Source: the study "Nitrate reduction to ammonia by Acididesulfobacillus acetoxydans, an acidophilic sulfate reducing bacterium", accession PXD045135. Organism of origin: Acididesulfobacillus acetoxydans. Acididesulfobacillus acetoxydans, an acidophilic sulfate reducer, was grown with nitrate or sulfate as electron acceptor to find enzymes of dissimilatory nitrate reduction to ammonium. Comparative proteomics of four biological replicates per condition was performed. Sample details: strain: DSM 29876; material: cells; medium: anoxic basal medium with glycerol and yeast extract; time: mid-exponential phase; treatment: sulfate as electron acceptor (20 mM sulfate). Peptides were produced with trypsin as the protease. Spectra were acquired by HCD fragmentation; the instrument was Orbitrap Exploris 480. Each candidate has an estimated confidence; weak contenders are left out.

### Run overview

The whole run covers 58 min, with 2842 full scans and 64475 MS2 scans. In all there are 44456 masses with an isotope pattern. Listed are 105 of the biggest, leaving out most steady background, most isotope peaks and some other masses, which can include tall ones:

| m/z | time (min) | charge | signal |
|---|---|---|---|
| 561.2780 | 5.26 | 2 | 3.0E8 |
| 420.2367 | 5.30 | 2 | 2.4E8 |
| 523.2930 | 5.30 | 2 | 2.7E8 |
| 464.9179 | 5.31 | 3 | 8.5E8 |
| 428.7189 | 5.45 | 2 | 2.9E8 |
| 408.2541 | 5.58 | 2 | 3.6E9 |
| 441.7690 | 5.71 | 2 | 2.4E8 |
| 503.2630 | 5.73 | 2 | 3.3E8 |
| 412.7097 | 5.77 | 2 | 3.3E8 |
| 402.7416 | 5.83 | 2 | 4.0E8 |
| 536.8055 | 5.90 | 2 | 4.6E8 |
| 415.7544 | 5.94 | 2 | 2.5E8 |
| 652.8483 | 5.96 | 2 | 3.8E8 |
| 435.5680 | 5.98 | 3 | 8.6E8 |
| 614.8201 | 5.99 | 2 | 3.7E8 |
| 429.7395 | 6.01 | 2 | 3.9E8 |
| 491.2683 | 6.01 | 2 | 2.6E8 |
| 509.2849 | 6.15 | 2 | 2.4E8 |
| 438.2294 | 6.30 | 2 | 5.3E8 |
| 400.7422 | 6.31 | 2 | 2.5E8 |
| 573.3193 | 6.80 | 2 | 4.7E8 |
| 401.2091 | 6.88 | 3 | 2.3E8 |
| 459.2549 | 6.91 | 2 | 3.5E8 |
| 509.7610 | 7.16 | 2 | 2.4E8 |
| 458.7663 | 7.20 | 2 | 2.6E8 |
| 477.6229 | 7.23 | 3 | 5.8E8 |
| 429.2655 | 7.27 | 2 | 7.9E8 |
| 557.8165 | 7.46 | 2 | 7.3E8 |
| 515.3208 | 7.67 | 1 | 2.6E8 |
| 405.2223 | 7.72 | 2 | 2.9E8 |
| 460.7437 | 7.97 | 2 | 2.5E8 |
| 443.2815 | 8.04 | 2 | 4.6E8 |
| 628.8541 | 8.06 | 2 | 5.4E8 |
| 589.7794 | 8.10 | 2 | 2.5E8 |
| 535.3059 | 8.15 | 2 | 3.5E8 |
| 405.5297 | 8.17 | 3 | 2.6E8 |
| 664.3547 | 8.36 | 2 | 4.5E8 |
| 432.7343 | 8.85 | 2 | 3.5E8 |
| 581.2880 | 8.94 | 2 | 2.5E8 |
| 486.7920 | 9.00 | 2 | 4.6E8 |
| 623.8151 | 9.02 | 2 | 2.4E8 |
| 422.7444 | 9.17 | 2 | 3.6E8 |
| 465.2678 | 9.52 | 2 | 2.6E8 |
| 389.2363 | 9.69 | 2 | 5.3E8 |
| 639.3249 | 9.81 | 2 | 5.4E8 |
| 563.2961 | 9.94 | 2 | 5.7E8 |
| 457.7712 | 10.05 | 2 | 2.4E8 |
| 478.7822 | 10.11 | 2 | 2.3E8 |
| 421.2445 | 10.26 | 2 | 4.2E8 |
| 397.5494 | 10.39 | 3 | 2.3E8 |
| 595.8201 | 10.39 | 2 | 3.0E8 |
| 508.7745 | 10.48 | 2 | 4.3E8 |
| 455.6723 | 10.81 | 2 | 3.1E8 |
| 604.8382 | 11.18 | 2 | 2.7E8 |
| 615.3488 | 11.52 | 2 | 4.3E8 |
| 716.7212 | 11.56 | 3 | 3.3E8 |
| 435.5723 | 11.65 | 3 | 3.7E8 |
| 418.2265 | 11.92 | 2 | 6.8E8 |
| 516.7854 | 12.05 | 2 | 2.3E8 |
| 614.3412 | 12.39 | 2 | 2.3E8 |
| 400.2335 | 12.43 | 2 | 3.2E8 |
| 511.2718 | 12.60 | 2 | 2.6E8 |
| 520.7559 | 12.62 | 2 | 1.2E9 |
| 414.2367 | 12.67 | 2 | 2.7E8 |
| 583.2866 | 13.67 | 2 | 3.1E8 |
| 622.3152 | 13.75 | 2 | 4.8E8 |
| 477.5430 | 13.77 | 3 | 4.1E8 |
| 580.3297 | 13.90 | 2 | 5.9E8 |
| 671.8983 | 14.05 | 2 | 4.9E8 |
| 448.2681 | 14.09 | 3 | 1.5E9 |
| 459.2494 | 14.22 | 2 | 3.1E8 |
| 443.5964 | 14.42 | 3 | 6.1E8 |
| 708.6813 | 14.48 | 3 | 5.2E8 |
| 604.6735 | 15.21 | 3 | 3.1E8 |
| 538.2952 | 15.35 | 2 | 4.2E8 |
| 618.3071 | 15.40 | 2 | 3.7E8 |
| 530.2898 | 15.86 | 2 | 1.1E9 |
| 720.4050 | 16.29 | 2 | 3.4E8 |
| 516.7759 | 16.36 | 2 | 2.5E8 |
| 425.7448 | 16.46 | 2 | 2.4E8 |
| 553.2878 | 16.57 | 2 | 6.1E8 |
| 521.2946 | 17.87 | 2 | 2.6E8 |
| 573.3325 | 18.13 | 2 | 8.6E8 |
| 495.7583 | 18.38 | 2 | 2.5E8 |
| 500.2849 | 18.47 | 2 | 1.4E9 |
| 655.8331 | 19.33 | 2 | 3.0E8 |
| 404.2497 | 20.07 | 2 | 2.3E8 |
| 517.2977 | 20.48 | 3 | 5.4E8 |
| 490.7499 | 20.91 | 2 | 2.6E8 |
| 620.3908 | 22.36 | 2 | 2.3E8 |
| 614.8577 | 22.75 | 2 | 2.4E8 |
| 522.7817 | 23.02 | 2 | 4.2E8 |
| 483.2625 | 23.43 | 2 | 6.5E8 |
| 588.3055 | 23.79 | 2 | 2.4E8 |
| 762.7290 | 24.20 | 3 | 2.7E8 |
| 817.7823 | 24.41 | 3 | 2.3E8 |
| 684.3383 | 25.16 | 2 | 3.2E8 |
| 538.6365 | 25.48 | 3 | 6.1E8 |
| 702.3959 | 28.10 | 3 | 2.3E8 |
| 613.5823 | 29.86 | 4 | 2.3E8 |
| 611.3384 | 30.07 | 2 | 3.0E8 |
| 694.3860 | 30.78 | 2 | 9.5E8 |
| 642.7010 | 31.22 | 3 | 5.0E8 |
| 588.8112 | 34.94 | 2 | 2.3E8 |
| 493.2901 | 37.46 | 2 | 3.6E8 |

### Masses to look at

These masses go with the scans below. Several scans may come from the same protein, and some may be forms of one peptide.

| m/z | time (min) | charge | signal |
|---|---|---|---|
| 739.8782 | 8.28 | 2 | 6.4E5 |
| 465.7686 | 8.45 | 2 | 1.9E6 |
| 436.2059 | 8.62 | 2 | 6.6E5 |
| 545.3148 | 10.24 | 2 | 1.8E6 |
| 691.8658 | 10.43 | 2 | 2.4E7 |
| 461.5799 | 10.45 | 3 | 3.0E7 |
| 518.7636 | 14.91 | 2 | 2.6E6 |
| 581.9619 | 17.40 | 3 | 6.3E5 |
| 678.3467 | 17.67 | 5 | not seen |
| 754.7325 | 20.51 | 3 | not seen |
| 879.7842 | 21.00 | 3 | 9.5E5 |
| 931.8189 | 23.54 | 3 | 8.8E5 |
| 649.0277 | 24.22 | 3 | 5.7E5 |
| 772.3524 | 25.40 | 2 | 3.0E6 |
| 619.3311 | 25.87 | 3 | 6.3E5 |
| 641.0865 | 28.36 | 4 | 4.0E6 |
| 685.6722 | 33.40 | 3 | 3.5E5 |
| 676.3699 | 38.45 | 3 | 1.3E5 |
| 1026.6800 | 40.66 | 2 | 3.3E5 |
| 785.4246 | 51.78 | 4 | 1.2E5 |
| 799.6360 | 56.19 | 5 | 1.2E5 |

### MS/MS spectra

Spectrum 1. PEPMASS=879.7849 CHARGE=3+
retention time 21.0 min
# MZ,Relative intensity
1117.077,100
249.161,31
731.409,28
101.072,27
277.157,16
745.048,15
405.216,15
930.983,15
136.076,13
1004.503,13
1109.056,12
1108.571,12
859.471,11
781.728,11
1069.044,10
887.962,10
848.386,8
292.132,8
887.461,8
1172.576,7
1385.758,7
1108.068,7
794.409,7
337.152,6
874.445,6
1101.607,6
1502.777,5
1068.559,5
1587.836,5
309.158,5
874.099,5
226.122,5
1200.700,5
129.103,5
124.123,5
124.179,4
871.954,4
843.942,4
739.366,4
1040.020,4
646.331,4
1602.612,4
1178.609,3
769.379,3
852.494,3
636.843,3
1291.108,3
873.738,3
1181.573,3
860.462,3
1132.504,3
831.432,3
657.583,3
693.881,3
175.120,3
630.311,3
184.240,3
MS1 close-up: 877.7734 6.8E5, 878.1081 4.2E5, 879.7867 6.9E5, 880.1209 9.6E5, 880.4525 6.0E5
Shortlist:
1) IYQPGAFSSVSDGQVNKQPTASSIR - confident, 99%
Source protein: Spore cortex-lytic enzyme (DEACI_0390, A0A8S0VVL5)
Fragment ions:
1117.077,y22++
249.161,a2
731.409,y7
101.072,Imm-Q
277.157,b2
745.048,y22+++
405.216,b3
930.983,y18++
136.076,Imm-Y
1004.503,y19++
1108.571,y22-NH3++
859.471,y8
887.962,y17++ 13C
292.132,int. YQ
887.461,y17++
1172.576,y23-NH3++
1385.758,y13
1108.068,y22-H2O++
794.409,y15++
1101.607,y10
1068.559,y21++
1587.836,y15
874.099,precursor-NH3+++
1200.700,y11
843.942,y16++
1040.020,y20++
175.120,y1

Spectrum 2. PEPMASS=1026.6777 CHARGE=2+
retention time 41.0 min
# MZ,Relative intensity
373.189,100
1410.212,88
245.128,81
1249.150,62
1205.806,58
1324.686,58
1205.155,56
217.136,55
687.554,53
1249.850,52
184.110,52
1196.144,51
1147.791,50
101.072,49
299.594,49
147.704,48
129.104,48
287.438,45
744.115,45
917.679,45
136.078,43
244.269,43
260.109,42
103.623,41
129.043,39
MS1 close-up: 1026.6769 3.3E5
Shortlist: none found

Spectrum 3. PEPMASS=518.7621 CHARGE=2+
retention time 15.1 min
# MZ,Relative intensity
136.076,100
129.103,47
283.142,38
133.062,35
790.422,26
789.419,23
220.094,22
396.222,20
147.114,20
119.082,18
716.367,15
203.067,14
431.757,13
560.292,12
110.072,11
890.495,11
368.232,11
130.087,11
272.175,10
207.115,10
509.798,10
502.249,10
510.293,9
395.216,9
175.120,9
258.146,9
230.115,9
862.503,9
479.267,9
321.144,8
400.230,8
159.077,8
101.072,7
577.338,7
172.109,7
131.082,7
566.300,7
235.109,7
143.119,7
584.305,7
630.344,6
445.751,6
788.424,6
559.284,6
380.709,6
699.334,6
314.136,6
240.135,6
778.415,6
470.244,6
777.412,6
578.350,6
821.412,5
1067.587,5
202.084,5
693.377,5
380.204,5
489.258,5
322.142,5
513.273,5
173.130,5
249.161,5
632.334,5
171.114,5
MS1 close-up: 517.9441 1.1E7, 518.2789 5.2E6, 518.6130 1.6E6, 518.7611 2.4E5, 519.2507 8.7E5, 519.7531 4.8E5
Shortlist: none found

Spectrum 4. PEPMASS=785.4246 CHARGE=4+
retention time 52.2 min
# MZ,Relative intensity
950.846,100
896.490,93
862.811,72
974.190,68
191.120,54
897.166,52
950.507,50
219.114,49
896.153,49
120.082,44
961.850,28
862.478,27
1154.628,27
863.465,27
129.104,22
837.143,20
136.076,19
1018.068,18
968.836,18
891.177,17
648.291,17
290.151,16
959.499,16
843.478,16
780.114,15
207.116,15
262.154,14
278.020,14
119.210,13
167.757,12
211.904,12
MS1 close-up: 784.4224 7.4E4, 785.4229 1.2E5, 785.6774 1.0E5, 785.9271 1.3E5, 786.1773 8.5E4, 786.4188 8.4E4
Shortlist: unidentified

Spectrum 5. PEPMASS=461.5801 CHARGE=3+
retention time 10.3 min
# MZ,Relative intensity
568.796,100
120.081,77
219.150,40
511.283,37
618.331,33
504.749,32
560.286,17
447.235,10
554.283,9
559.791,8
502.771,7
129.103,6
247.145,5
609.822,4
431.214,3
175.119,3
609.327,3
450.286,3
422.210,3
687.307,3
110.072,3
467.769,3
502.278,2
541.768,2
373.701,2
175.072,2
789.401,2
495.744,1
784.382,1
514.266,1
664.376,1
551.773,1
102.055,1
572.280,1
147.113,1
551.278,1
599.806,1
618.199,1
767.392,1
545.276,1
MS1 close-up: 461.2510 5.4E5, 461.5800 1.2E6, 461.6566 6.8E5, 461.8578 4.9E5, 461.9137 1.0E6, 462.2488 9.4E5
Shortlist:
1) FVDSGGRVDRFK - confident, 99%
Source protein: Large ribosomal subunit protein bL31 (rpmE, A0A8S0W1R1)
Fragment ions:
568.796,y10++
120.081,Imm-F
219.150,a2
511.283,y9++
618.331,y11++
560.286,y10-NH3++
559.791,y10-H2O++
502.771,y9-NH3++
129.103,y1-H2O
247.145,b2
609.822,y11-NH3++
609.327,y11-H2O++
450.286,y3
467.769,y8++
502.278,y9-H2O++
664.376,y5
147.113,y1
545.276,b10++

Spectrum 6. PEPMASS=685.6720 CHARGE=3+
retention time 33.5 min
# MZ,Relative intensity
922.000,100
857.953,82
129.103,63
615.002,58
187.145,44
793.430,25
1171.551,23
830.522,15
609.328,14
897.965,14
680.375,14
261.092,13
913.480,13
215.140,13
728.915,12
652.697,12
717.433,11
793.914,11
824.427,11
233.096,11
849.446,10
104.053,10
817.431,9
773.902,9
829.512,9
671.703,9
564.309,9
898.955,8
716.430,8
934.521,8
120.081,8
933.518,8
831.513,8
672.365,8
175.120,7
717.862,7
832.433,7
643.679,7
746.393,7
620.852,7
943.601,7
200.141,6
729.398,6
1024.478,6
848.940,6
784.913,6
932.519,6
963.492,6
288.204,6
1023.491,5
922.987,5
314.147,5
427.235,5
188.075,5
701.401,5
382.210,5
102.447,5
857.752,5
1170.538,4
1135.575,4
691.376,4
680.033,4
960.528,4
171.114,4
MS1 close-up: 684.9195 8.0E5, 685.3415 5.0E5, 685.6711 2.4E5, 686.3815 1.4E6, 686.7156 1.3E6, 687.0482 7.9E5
Shortlist:
1) MEFTLSEEQKMLQDAVR - probable, 90%
Source protein: Acyl-CoA dehydrogenase/oxidase C-terminal (DEACI_1885, A0A8S0WFP2)
Fragment ions:
609.328,y10++
897.965,y15++
261.092,b2
824.427,y14++
233.096,a2
104.053,Imm-M
773.902,y13++
120.081,Imm-F
175.120,y1
832.433,y7
701.401,y6
960.528,y8

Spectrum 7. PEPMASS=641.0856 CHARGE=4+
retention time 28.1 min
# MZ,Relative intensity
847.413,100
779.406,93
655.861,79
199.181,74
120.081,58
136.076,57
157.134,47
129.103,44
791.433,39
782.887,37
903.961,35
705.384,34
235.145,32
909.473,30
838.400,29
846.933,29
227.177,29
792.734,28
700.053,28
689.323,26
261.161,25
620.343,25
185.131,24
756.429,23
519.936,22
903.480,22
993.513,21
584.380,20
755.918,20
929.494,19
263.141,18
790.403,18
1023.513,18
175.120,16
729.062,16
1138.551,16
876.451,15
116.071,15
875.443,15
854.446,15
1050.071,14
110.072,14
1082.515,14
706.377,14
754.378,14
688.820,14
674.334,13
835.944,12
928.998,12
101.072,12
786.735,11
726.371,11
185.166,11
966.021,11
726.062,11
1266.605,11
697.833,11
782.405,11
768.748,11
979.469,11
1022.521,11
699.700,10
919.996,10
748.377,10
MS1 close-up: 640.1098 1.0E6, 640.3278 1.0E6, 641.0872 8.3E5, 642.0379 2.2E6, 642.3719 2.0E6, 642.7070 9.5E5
Shortlist:
1) QSGNPFIFIPLHKGSDKFMNQR - probable, 90%
Source protein: Uroporphyrinogen decarboxylase (DEACI_1425, A0A8S0WF84)
Fragment ions:
779.406,y13++
120.081,Imm-F
909.473,y15++
519.936,y13+++
175.120,y1
854.446,precursor+++
110.072,Imm-H
1082.515,y9
674.334,y11++
835.944,y14++
101.072,a1
726.371,b7-H2O
966.021,y16++

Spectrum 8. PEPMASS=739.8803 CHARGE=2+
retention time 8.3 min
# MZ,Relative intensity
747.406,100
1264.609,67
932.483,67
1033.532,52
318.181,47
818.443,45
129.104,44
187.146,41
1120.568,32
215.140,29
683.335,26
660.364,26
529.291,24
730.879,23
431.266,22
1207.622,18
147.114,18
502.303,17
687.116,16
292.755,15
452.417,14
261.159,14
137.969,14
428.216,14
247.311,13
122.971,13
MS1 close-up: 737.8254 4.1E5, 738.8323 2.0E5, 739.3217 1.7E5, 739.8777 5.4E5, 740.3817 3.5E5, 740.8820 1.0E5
Shortlist:
1) LTGSSTNASGTALGNK - confident, 99%
Source protein: Spore cortex-lytic enzyme (DEACI_0390, A0A8S0VVL5)
Fragment ions:
747.406,y8
1264.609,y14
932.483,y10
1033.532,y11
318.181,y3
818.443,y9
129.104,y1-H2O
187.146,a2
1120.568,y12
215.140,b2
683.335,y15++
660.364,y7
730.879,precursor-H2O++
431.266,y4
147.114,y1
502.303,y5
261.159,y2
428.216,b5-H2O

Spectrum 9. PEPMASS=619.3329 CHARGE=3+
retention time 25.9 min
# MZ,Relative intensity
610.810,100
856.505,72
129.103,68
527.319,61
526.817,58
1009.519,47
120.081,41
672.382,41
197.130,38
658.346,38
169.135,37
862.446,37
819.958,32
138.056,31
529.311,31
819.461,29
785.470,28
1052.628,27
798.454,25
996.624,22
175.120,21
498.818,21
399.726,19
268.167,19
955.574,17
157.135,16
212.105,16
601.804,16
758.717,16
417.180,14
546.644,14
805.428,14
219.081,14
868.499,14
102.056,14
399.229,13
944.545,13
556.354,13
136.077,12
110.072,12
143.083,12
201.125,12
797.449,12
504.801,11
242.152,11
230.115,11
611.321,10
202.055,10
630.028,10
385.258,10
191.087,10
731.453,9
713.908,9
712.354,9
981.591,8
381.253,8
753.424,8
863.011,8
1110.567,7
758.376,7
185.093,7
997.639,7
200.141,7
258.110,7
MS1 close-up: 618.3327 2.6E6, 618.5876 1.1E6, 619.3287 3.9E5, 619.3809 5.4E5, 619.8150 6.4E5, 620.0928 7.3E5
Shortlist:
1) AM(+15.99)PNTSSAVLHSVTGLVR - probable, 85%
Source protein: Pyrroline-5-carboxylate reductase (proC, A0A8S0X5I1)
Fragment ions:
819.958,y16++ 13C
819.461,y16++
175.120,y1
546.644,y16+++
219.081,b2
868.499,y8
110.072,Imm-H
191.087,a2
731.453,y7
713.908,y14++
981.591,y9
Probable second peptide in the scan: QTFGFEGSPLR [z=2] - b2 230.115, y3 385.258, y5 529.311, y7 805.428, y8 862.446, y9 1009.519, y10 1110.567

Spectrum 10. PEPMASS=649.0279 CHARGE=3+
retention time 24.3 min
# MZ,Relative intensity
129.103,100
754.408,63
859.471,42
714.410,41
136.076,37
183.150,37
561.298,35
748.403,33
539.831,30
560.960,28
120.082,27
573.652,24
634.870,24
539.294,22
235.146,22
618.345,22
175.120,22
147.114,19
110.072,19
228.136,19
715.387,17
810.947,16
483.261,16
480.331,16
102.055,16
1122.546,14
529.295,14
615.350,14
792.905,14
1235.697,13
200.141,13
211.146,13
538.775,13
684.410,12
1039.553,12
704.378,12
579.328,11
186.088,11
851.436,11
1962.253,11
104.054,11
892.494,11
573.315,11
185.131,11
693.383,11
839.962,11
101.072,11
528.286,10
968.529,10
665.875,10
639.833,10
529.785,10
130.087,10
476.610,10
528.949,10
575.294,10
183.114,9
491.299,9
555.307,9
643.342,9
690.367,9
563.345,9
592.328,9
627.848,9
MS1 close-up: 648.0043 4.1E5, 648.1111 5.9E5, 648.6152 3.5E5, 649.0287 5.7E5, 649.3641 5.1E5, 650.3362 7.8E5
Shortlist:
1) INPITGNPVYKPEYLAR - probable, 90%
Source protein: Transposase, IS4-like (DEACI_1530, A0A8S0XW91)
Fragment ions:
754.408,y13++
859.471,y15++
136.076,Imm-Y
561.298,y9-NH3++
748.403,y6
618.345,y10++
175.120,y1
228.136,b2
810.947,y14++
483.261,int. PITGN
102.055,Imm-E
1235.697,y10
200.141,a2
1039.553,y8
579.328,b6-NH3
573.315,y15+++
643.342,precursor-NH3+++

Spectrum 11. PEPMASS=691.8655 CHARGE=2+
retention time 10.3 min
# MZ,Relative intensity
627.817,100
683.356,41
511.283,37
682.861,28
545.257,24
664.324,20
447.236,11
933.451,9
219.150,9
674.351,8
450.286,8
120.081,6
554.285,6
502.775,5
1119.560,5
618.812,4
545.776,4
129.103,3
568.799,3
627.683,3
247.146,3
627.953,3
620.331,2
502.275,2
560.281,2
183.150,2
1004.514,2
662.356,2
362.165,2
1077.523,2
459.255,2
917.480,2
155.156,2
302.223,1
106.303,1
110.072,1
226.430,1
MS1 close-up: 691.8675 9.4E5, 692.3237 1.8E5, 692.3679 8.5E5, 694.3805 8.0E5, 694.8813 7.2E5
Same neutral mass as scan 5, in a different charge state and at about the same time. Shared peaks include scan 5's b2, y3, y9++ and y10++.
Shortlist:
1) FVDSGGRVDRFK - probable, 90%
Source protein: Large ribosomal subunit protein bL31 (rpmE, A0A8S0W1R1)
Fragment ions:
683.356,precursor-NH3++
511.283,y9++
682.861,precursor-H2O++
933.451,b9
219.150,a2
450.286,y3
120.081,Imm-F
502.775,y9-NH3++
1119.560,y10-NH3
618.812,b11++
129.103,y1-H2O
568.799,y10++
247.146,b2
502.275,y9-H2O++
560.281,y10-NH3++
459.255,y8-NH3++

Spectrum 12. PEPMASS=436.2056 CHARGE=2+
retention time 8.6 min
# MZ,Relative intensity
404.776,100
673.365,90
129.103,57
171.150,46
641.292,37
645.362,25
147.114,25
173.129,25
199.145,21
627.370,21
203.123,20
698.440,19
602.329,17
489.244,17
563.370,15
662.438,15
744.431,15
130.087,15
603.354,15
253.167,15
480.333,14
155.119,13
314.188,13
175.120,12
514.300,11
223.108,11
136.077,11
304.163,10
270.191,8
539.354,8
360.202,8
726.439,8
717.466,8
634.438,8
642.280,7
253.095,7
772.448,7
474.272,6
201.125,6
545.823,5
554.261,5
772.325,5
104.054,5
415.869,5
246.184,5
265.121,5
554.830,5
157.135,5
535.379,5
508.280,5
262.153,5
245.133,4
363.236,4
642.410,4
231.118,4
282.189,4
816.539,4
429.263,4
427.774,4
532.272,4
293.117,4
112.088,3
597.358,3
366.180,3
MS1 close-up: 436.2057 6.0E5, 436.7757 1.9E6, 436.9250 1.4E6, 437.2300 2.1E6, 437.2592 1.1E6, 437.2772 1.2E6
Shortlist:
1) VMSYESR - probable, 90%
Source protein: Glucose-1-phosphate adenylyltransferase (DEACI_0988, A0A8S0Y253)
Fragment ions:
641.292,y5
203.123,a2
175.120,y1
136.077,Imm-Y
554.261,y4
772.325,y6
104.054,Imm-M
262.153,y2
231.118,b2
112.088,Imm-R-NH3
Probable second peptide in the scan: VVAIEQGR [z=2] - b2 199.145, y3 360.202, y4 489.244, y5 602.329, y6 673.365

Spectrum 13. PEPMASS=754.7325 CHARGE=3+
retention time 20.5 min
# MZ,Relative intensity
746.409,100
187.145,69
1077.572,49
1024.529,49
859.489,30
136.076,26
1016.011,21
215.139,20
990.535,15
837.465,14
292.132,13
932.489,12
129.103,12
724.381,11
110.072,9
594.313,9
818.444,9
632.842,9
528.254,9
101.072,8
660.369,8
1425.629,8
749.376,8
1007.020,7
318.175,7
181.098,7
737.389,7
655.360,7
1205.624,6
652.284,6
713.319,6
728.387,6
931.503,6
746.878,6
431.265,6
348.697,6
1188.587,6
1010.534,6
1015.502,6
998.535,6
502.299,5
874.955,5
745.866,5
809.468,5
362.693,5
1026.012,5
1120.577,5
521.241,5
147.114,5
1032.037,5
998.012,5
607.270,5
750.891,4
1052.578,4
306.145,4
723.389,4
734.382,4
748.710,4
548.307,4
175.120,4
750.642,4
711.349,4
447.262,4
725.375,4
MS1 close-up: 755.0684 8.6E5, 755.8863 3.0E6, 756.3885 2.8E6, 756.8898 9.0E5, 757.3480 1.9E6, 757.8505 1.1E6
Relative to scan 8, this peptide measures about 783.43 Da heavier. The peaks in common include scan 8's y1, y3, y4, y5, y7, y9, y10 and y12.
Shortlist:
1) TIGELNRLTGSSTNASGTALGNK - confident, 99%
Source protein: Spore cortex-lytic enzyme (DEACI_0390, A0A8S0VVL5)
Fragment ions:
187.145,a2
1024.529,y21++
1016.011,y21-NH3++
215.139,b2
932.489,y10
129.103,y1-H2O
818.444,y9
660.369,y7
749.376,b15-H2O++
318.175,y3
931.503,y19++
431.265,y4
1015.502,y11-H2O
502.299,y5
874.955,y18++
1120.577,y12
147.114,y1

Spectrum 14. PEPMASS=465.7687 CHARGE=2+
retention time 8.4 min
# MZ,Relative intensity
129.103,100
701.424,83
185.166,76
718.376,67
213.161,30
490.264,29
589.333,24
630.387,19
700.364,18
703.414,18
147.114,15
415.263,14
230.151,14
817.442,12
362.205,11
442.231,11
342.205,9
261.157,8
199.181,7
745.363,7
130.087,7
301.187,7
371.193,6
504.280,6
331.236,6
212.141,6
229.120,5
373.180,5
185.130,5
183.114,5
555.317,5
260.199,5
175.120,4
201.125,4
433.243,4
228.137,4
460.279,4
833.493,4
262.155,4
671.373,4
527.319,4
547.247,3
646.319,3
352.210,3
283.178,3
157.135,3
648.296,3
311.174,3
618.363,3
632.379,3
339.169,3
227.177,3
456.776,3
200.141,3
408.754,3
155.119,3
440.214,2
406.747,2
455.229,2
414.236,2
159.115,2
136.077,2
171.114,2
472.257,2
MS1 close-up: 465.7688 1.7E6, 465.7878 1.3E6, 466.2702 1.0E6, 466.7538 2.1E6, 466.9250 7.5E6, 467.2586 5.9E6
Shortlist:
1) LVEVGATNK - confident, 99%
Source protein: L-seryl-tRNA(Sec) selenium transferase (selA, A0A8S0Y4G9)
Fragment ions:
129.103,y1-H2O
185.166,a2
718.376,y7
213.161,b2
490.264,y5
589.333,y6
700.364,y7-H2O
147.114,y1
817.442,y8
362.205,y3
342.205,b3
261.157,y2
130.087,y1-NH3
229.120,int. VE
201.125,int. VE-CO
433.243,y4
228.137,int. VGA
472.257,y5-H2O
Probable second peptide in the scan: TKAGIEALK [z=2] - b2 230.151, y2 260.199, b3 301.187, y3 331.236, y4 460.279, y6 630.387, b7 671.373, y7 701.424

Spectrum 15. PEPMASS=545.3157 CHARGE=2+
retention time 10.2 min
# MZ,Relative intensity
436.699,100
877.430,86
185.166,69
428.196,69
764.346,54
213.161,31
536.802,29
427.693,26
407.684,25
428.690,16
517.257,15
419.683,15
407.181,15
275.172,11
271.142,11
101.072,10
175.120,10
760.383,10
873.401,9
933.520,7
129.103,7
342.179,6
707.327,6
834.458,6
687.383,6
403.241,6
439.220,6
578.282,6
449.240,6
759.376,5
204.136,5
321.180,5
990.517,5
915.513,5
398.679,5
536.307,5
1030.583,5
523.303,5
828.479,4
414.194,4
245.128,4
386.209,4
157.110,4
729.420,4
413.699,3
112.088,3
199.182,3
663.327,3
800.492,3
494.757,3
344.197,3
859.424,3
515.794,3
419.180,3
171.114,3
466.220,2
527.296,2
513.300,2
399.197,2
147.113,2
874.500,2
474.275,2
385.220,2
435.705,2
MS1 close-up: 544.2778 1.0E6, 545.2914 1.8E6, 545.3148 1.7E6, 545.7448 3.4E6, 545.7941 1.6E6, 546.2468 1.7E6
Shortlist:
1) RVFPTQVSR - probable, 90%
Source protein: Methyltransferase domain protein (DEACI_0410, A0A8S0WLH5)
Fragment ions:
536.802,precursor-NH3++
101.072,Imm-Q
175.120,y1
933.520,y8
834.458,y7
687.383,y6
403.241,b3
915.513,b8
536.307,precursor-H2O++
828.479,b7
245.128,y2-NH3
157.110,y1-H2O
729.420,b6
112.088,Imm-R-NH3
344.197,y6++
Probable second peptide in the scan: VILGEEQSSK [z=2] - y1 147.113, b2 213.161, y3 321.180, y4 449.240, y5 578.282, y6 707.327, y7 764.346, y8 877.430, y9 990.517

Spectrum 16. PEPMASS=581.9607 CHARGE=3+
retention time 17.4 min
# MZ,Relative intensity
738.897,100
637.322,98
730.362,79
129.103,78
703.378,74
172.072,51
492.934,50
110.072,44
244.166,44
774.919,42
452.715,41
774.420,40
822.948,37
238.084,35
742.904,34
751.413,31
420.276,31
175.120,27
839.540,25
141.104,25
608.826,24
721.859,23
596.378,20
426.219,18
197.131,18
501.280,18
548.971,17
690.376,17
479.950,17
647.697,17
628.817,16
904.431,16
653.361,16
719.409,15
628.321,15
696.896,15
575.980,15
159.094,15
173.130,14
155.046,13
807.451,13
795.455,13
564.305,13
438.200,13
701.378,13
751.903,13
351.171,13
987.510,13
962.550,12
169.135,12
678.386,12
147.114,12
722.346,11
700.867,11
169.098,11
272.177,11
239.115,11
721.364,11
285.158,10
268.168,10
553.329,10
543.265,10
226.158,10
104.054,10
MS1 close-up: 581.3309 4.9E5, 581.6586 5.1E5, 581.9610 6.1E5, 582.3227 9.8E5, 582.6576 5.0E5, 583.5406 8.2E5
Shortlist:
1) GNIWGTQFHPEKSSR - confident, 99%
Source protein: Imidazole glycerol phosphate synthase subunit HisH (hisH, A0A8S0XZ70)
Fragment ions:
637.322,y11++
730.362,y12++
703.378,y6
172.072,b2
110.072,Imm-H
175.120,y1
628.817,y11-H2O++ 13C
904.431,b8
628.321,y11-H2O++
159.094,Imm-W
155.046,b2-NH3
987.510,y8
721.364,y12-H2O++
285.158,b3

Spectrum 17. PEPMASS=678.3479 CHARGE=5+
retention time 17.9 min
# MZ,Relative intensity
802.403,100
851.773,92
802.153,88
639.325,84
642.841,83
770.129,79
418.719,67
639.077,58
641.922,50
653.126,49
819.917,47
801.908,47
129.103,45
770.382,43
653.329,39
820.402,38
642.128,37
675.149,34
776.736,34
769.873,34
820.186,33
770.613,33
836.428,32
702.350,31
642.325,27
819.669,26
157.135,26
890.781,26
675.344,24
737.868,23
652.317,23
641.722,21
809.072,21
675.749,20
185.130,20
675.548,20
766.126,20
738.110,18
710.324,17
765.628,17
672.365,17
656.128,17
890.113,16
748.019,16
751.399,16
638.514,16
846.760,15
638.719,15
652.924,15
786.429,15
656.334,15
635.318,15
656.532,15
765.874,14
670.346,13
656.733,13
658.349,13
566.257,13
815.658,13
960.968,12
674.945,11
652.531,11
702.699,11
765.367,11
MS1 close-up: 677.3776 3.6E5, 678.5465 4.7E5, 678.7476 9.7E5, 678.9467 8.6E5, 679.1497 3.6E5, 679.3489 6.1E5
Shortlist: no peptide assigned

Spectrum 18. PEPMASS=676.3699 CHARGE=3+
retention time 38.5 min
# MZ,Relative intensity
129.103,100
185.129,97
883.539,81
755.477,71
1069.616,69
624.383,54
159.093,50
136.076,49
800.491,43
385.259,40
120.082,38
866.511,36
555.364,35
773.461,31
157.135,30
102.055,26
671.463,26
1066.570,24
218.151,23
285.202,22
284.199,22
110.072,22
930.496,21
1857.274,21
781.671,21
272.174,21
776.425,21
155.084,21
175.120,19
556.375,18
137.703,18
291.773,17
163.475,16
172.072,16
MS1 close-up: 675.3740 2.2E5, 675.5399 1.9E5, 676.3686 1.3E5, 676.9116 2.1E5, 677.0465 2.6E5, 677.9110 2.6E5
Shortlist:
1) ALAATGFEAEILTDPAALPR - probable, 90%
Source protein: Imidazole glycerol phosphate synthase subunit HisH (hisH, A0A8S0XZ70)
Fragment ions:
185.129,b2
624.383,y6
385.259,y3
120.082,Imm-F
157.135,a2
102.055,Imm-E
272.174,y2
175.120,y1
Probable second peptide in the scan: IAVWQSLGILPR [z=2] - b3 284.199, y5 555.364, y7 755.477, y8 883.539, y9 1069.616

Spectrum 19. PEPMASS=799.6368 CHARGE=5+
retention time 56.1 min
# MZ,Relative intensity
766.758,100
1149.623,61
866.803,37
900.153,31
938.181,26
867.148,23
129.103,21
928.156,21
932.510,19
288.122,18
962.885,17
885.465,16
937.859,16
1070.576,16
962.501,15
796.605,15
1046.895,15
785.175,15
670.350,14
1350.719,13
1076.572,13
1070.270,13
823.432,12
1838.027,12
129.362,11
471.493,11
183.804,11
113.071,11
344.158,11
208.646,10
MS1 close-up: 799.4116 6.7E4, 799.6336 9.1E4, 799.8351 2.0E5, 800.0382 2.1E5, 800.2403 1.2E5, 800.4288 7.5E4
Shortlist: unassigned

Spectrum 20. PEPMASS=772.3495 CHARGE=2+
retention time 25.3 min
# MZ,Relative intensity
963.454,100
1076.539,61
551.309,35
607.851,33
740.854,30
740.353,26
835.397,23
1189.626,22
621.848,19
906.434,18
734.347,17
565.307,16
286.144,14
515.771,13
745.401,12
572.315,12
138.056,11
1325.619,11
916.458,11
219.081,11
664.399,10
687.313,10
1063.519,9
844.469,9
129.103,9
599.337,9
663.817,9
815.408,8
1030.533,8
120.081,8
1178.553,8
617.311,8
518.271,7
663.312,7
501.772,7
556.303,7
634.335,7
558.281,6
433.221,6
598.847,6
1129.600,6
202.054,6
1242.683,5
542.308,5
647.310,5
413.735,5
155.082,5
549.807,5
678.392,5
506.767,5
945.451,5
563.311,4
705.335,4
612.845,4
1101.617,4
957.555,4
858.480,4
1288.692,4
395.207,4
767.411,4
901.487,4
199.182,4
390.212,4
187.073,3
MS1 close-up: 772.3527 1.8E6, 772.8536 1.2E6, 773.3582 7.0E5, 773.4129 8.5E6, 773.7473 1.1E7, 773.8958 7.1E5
Shortlist:
1) AM(+15.99)FDFTKEYGRY - probable, 90%
Source protein: Uroporphyrinogen decarboxylase (DEACI_1425, A0A8S0WF84)
Fragment ions:
740.854,precursor-CH4SO++ 13C
740.353,precursor-CH4SO++
1325.619,y10
916.458,y7
219.081,b2
687.313,y5
1063.519,y8
663.817,y10++ 13C
815.408,y6
120.081,Imm-F
1178.553,y9
663.312,y10++
155.082,b2-CH4SO
395.207,y3

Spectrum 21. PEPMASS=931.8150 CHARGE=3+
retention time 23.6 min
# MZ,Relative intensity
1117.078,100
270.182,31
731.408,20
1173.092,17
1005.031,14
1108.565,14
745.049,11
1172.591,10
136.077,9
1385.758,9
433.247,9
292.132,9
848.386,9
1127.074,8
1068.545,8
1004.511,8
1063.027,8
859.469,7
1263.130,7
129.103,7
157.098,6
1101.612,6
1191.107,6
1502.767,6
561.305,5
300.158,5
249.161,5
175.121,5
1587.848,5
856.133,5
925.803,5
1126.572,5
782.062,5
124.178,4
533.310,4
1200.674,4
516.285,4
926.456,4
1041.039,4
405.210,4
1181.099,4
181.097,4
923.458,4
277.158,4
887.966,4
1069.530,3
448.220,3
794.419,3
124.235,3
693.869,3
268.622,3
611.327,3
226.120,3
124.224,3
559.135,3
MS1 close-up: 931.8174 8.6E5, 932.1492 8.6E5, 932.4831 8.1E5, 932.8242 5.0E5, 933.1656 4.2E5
Compared with scan 1, this peptide measures about 156.09 Da heavier. Recurring here: that scan's y8, y10, y11, y13, y15++, y19++, y21++ and y22++. Shifted by that mass: scan 1's b2 to 433.247 (b4 here), b3 to 561.305 (b5 here).
Shortlist:
1) GVIYQPGAFSSVSDGQVNKQPTASSIR - confident, 99%
Source protein: Spore cortex-lytic enzyme (DEACI_0390, A0A8S0VVL5)
Fragment ions:
1117.078,y22++
270.182,b3
731.408,y7
1173.092,y23-NH3++ 13C
1108.565,y22-NH3++
1172.591,y23-NH3++
136.077,Imm-Y
1385.758,y13
433.247,b4
292.132,int. YQ
1068.545,y21++
1004.511,y19++
859.469,y8
129.103,a2
157.098,b2
1101.612,y10
561.305,b5
249.161,int. IY-CO
175.121,y1
925.803,precursor-H2O+++
533.310,y5
1200.674,y11
516.285,y5-NH3
1181.099,y23++
277.158,int. IY
794.419,y15++
226.120,int. QP

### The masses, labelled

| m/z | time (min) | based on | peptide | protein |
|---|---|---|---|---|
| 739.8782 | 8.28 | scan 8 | LTGSSTNASGTALGNK | Spore cortex-lytic enzyme (A0A8S0VVL5) |
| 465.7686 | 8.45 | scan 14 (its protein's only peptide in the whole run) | LVEVGATNK | selA (rests on one peptide) |
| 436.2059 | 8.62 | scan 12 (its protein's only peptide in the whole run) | VMSYESR | Glucose-1-phosphate adenylyltransferase (A0A8S0Y253) (rests on one peptide) |
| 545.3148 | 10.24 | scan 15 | RVFPTQVSR | Methyltransferase domain protein (A0A8S0WLH5) |
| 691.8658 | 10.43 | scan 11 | FVDSGGRVDRFK | rpmE |
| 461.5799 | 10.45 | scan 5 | FVDSGGRVDRFK | rpmE |
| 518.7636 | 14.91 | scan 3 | no label | - |
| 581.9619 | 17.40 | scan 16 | GNIWGTQFHPEKSSR | hisH |
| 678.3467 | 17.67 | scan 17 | no label | - |
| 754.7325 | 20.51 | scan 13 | TIGELNRLTGSSTNASGTALGNK | Spore cortex-lytic enzyme (A0A8S0VVL5) |
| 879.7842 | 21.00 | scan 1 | IYQPGAFSSVSDGQVNKQPTASSIR | Spore cortex-lytic enzyme (A0A8S0VVL5) |
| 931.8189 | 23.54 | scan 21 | GVIYQPGAFSSVSDGQVNKQPTASSIR | Spore cortex-lytic enzyme (A0A8S0VVL5) |
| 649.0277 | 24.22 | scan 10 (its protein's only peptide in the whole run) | INPITGNPVYKPEYLAR | Transposase, IS4-like (A0A8S0XW91) (rests on one peptide) |
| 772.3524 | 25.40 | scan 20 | AM(+15.99)FDFTKEYGRY | Uroporphyrinogen decarboxylase (A0A8S0WF84) |
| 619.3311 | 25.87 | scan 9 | AM(+15.99)PNTSSAVLHSVTGLVR | proC |
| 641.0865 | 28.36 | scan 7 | QSGNPFIFIPLHKGSDKFMNQR | Uroporphyrinogen decarboxylase (A0A8S0WF84) |
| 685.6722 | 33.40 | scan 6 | MEFTLSEEQKMLQDAVR | Acyl-CoA dehydrogenase/oxidase C-terminal (A0A8S0WFP2) |
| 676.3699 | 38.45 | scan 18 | ALAATGFEAEILTDPAALPR | hisH |
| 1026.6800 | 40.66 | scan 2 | no label | - |
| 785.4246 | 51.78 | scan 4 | no label | - |
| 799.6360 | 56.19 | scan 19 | no label | - |

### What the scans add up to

- Scans 1, 8, 13 and 21: 4 peptides of Spore cortex-lytic enzyme (DEACI_0390, A0A8S0VVL5). These scans cover residues 89-111 and 156-182 of its 227 residues.
- Scans 7 and 20: 2 peptides of Uroporphyrinogen decarboxylase (DEACI_1425, A0A8S0WF84). These scans cover residues 260-281 and 402-413 of its 413 residues.
- Scans 16 and 18: 2 peptides of Imidazole glycerol phosphate synthase subunit HisH (hisH, A0A8S0XZ70). These scans cover residues 18-37 and 173-187 of its 209 residues.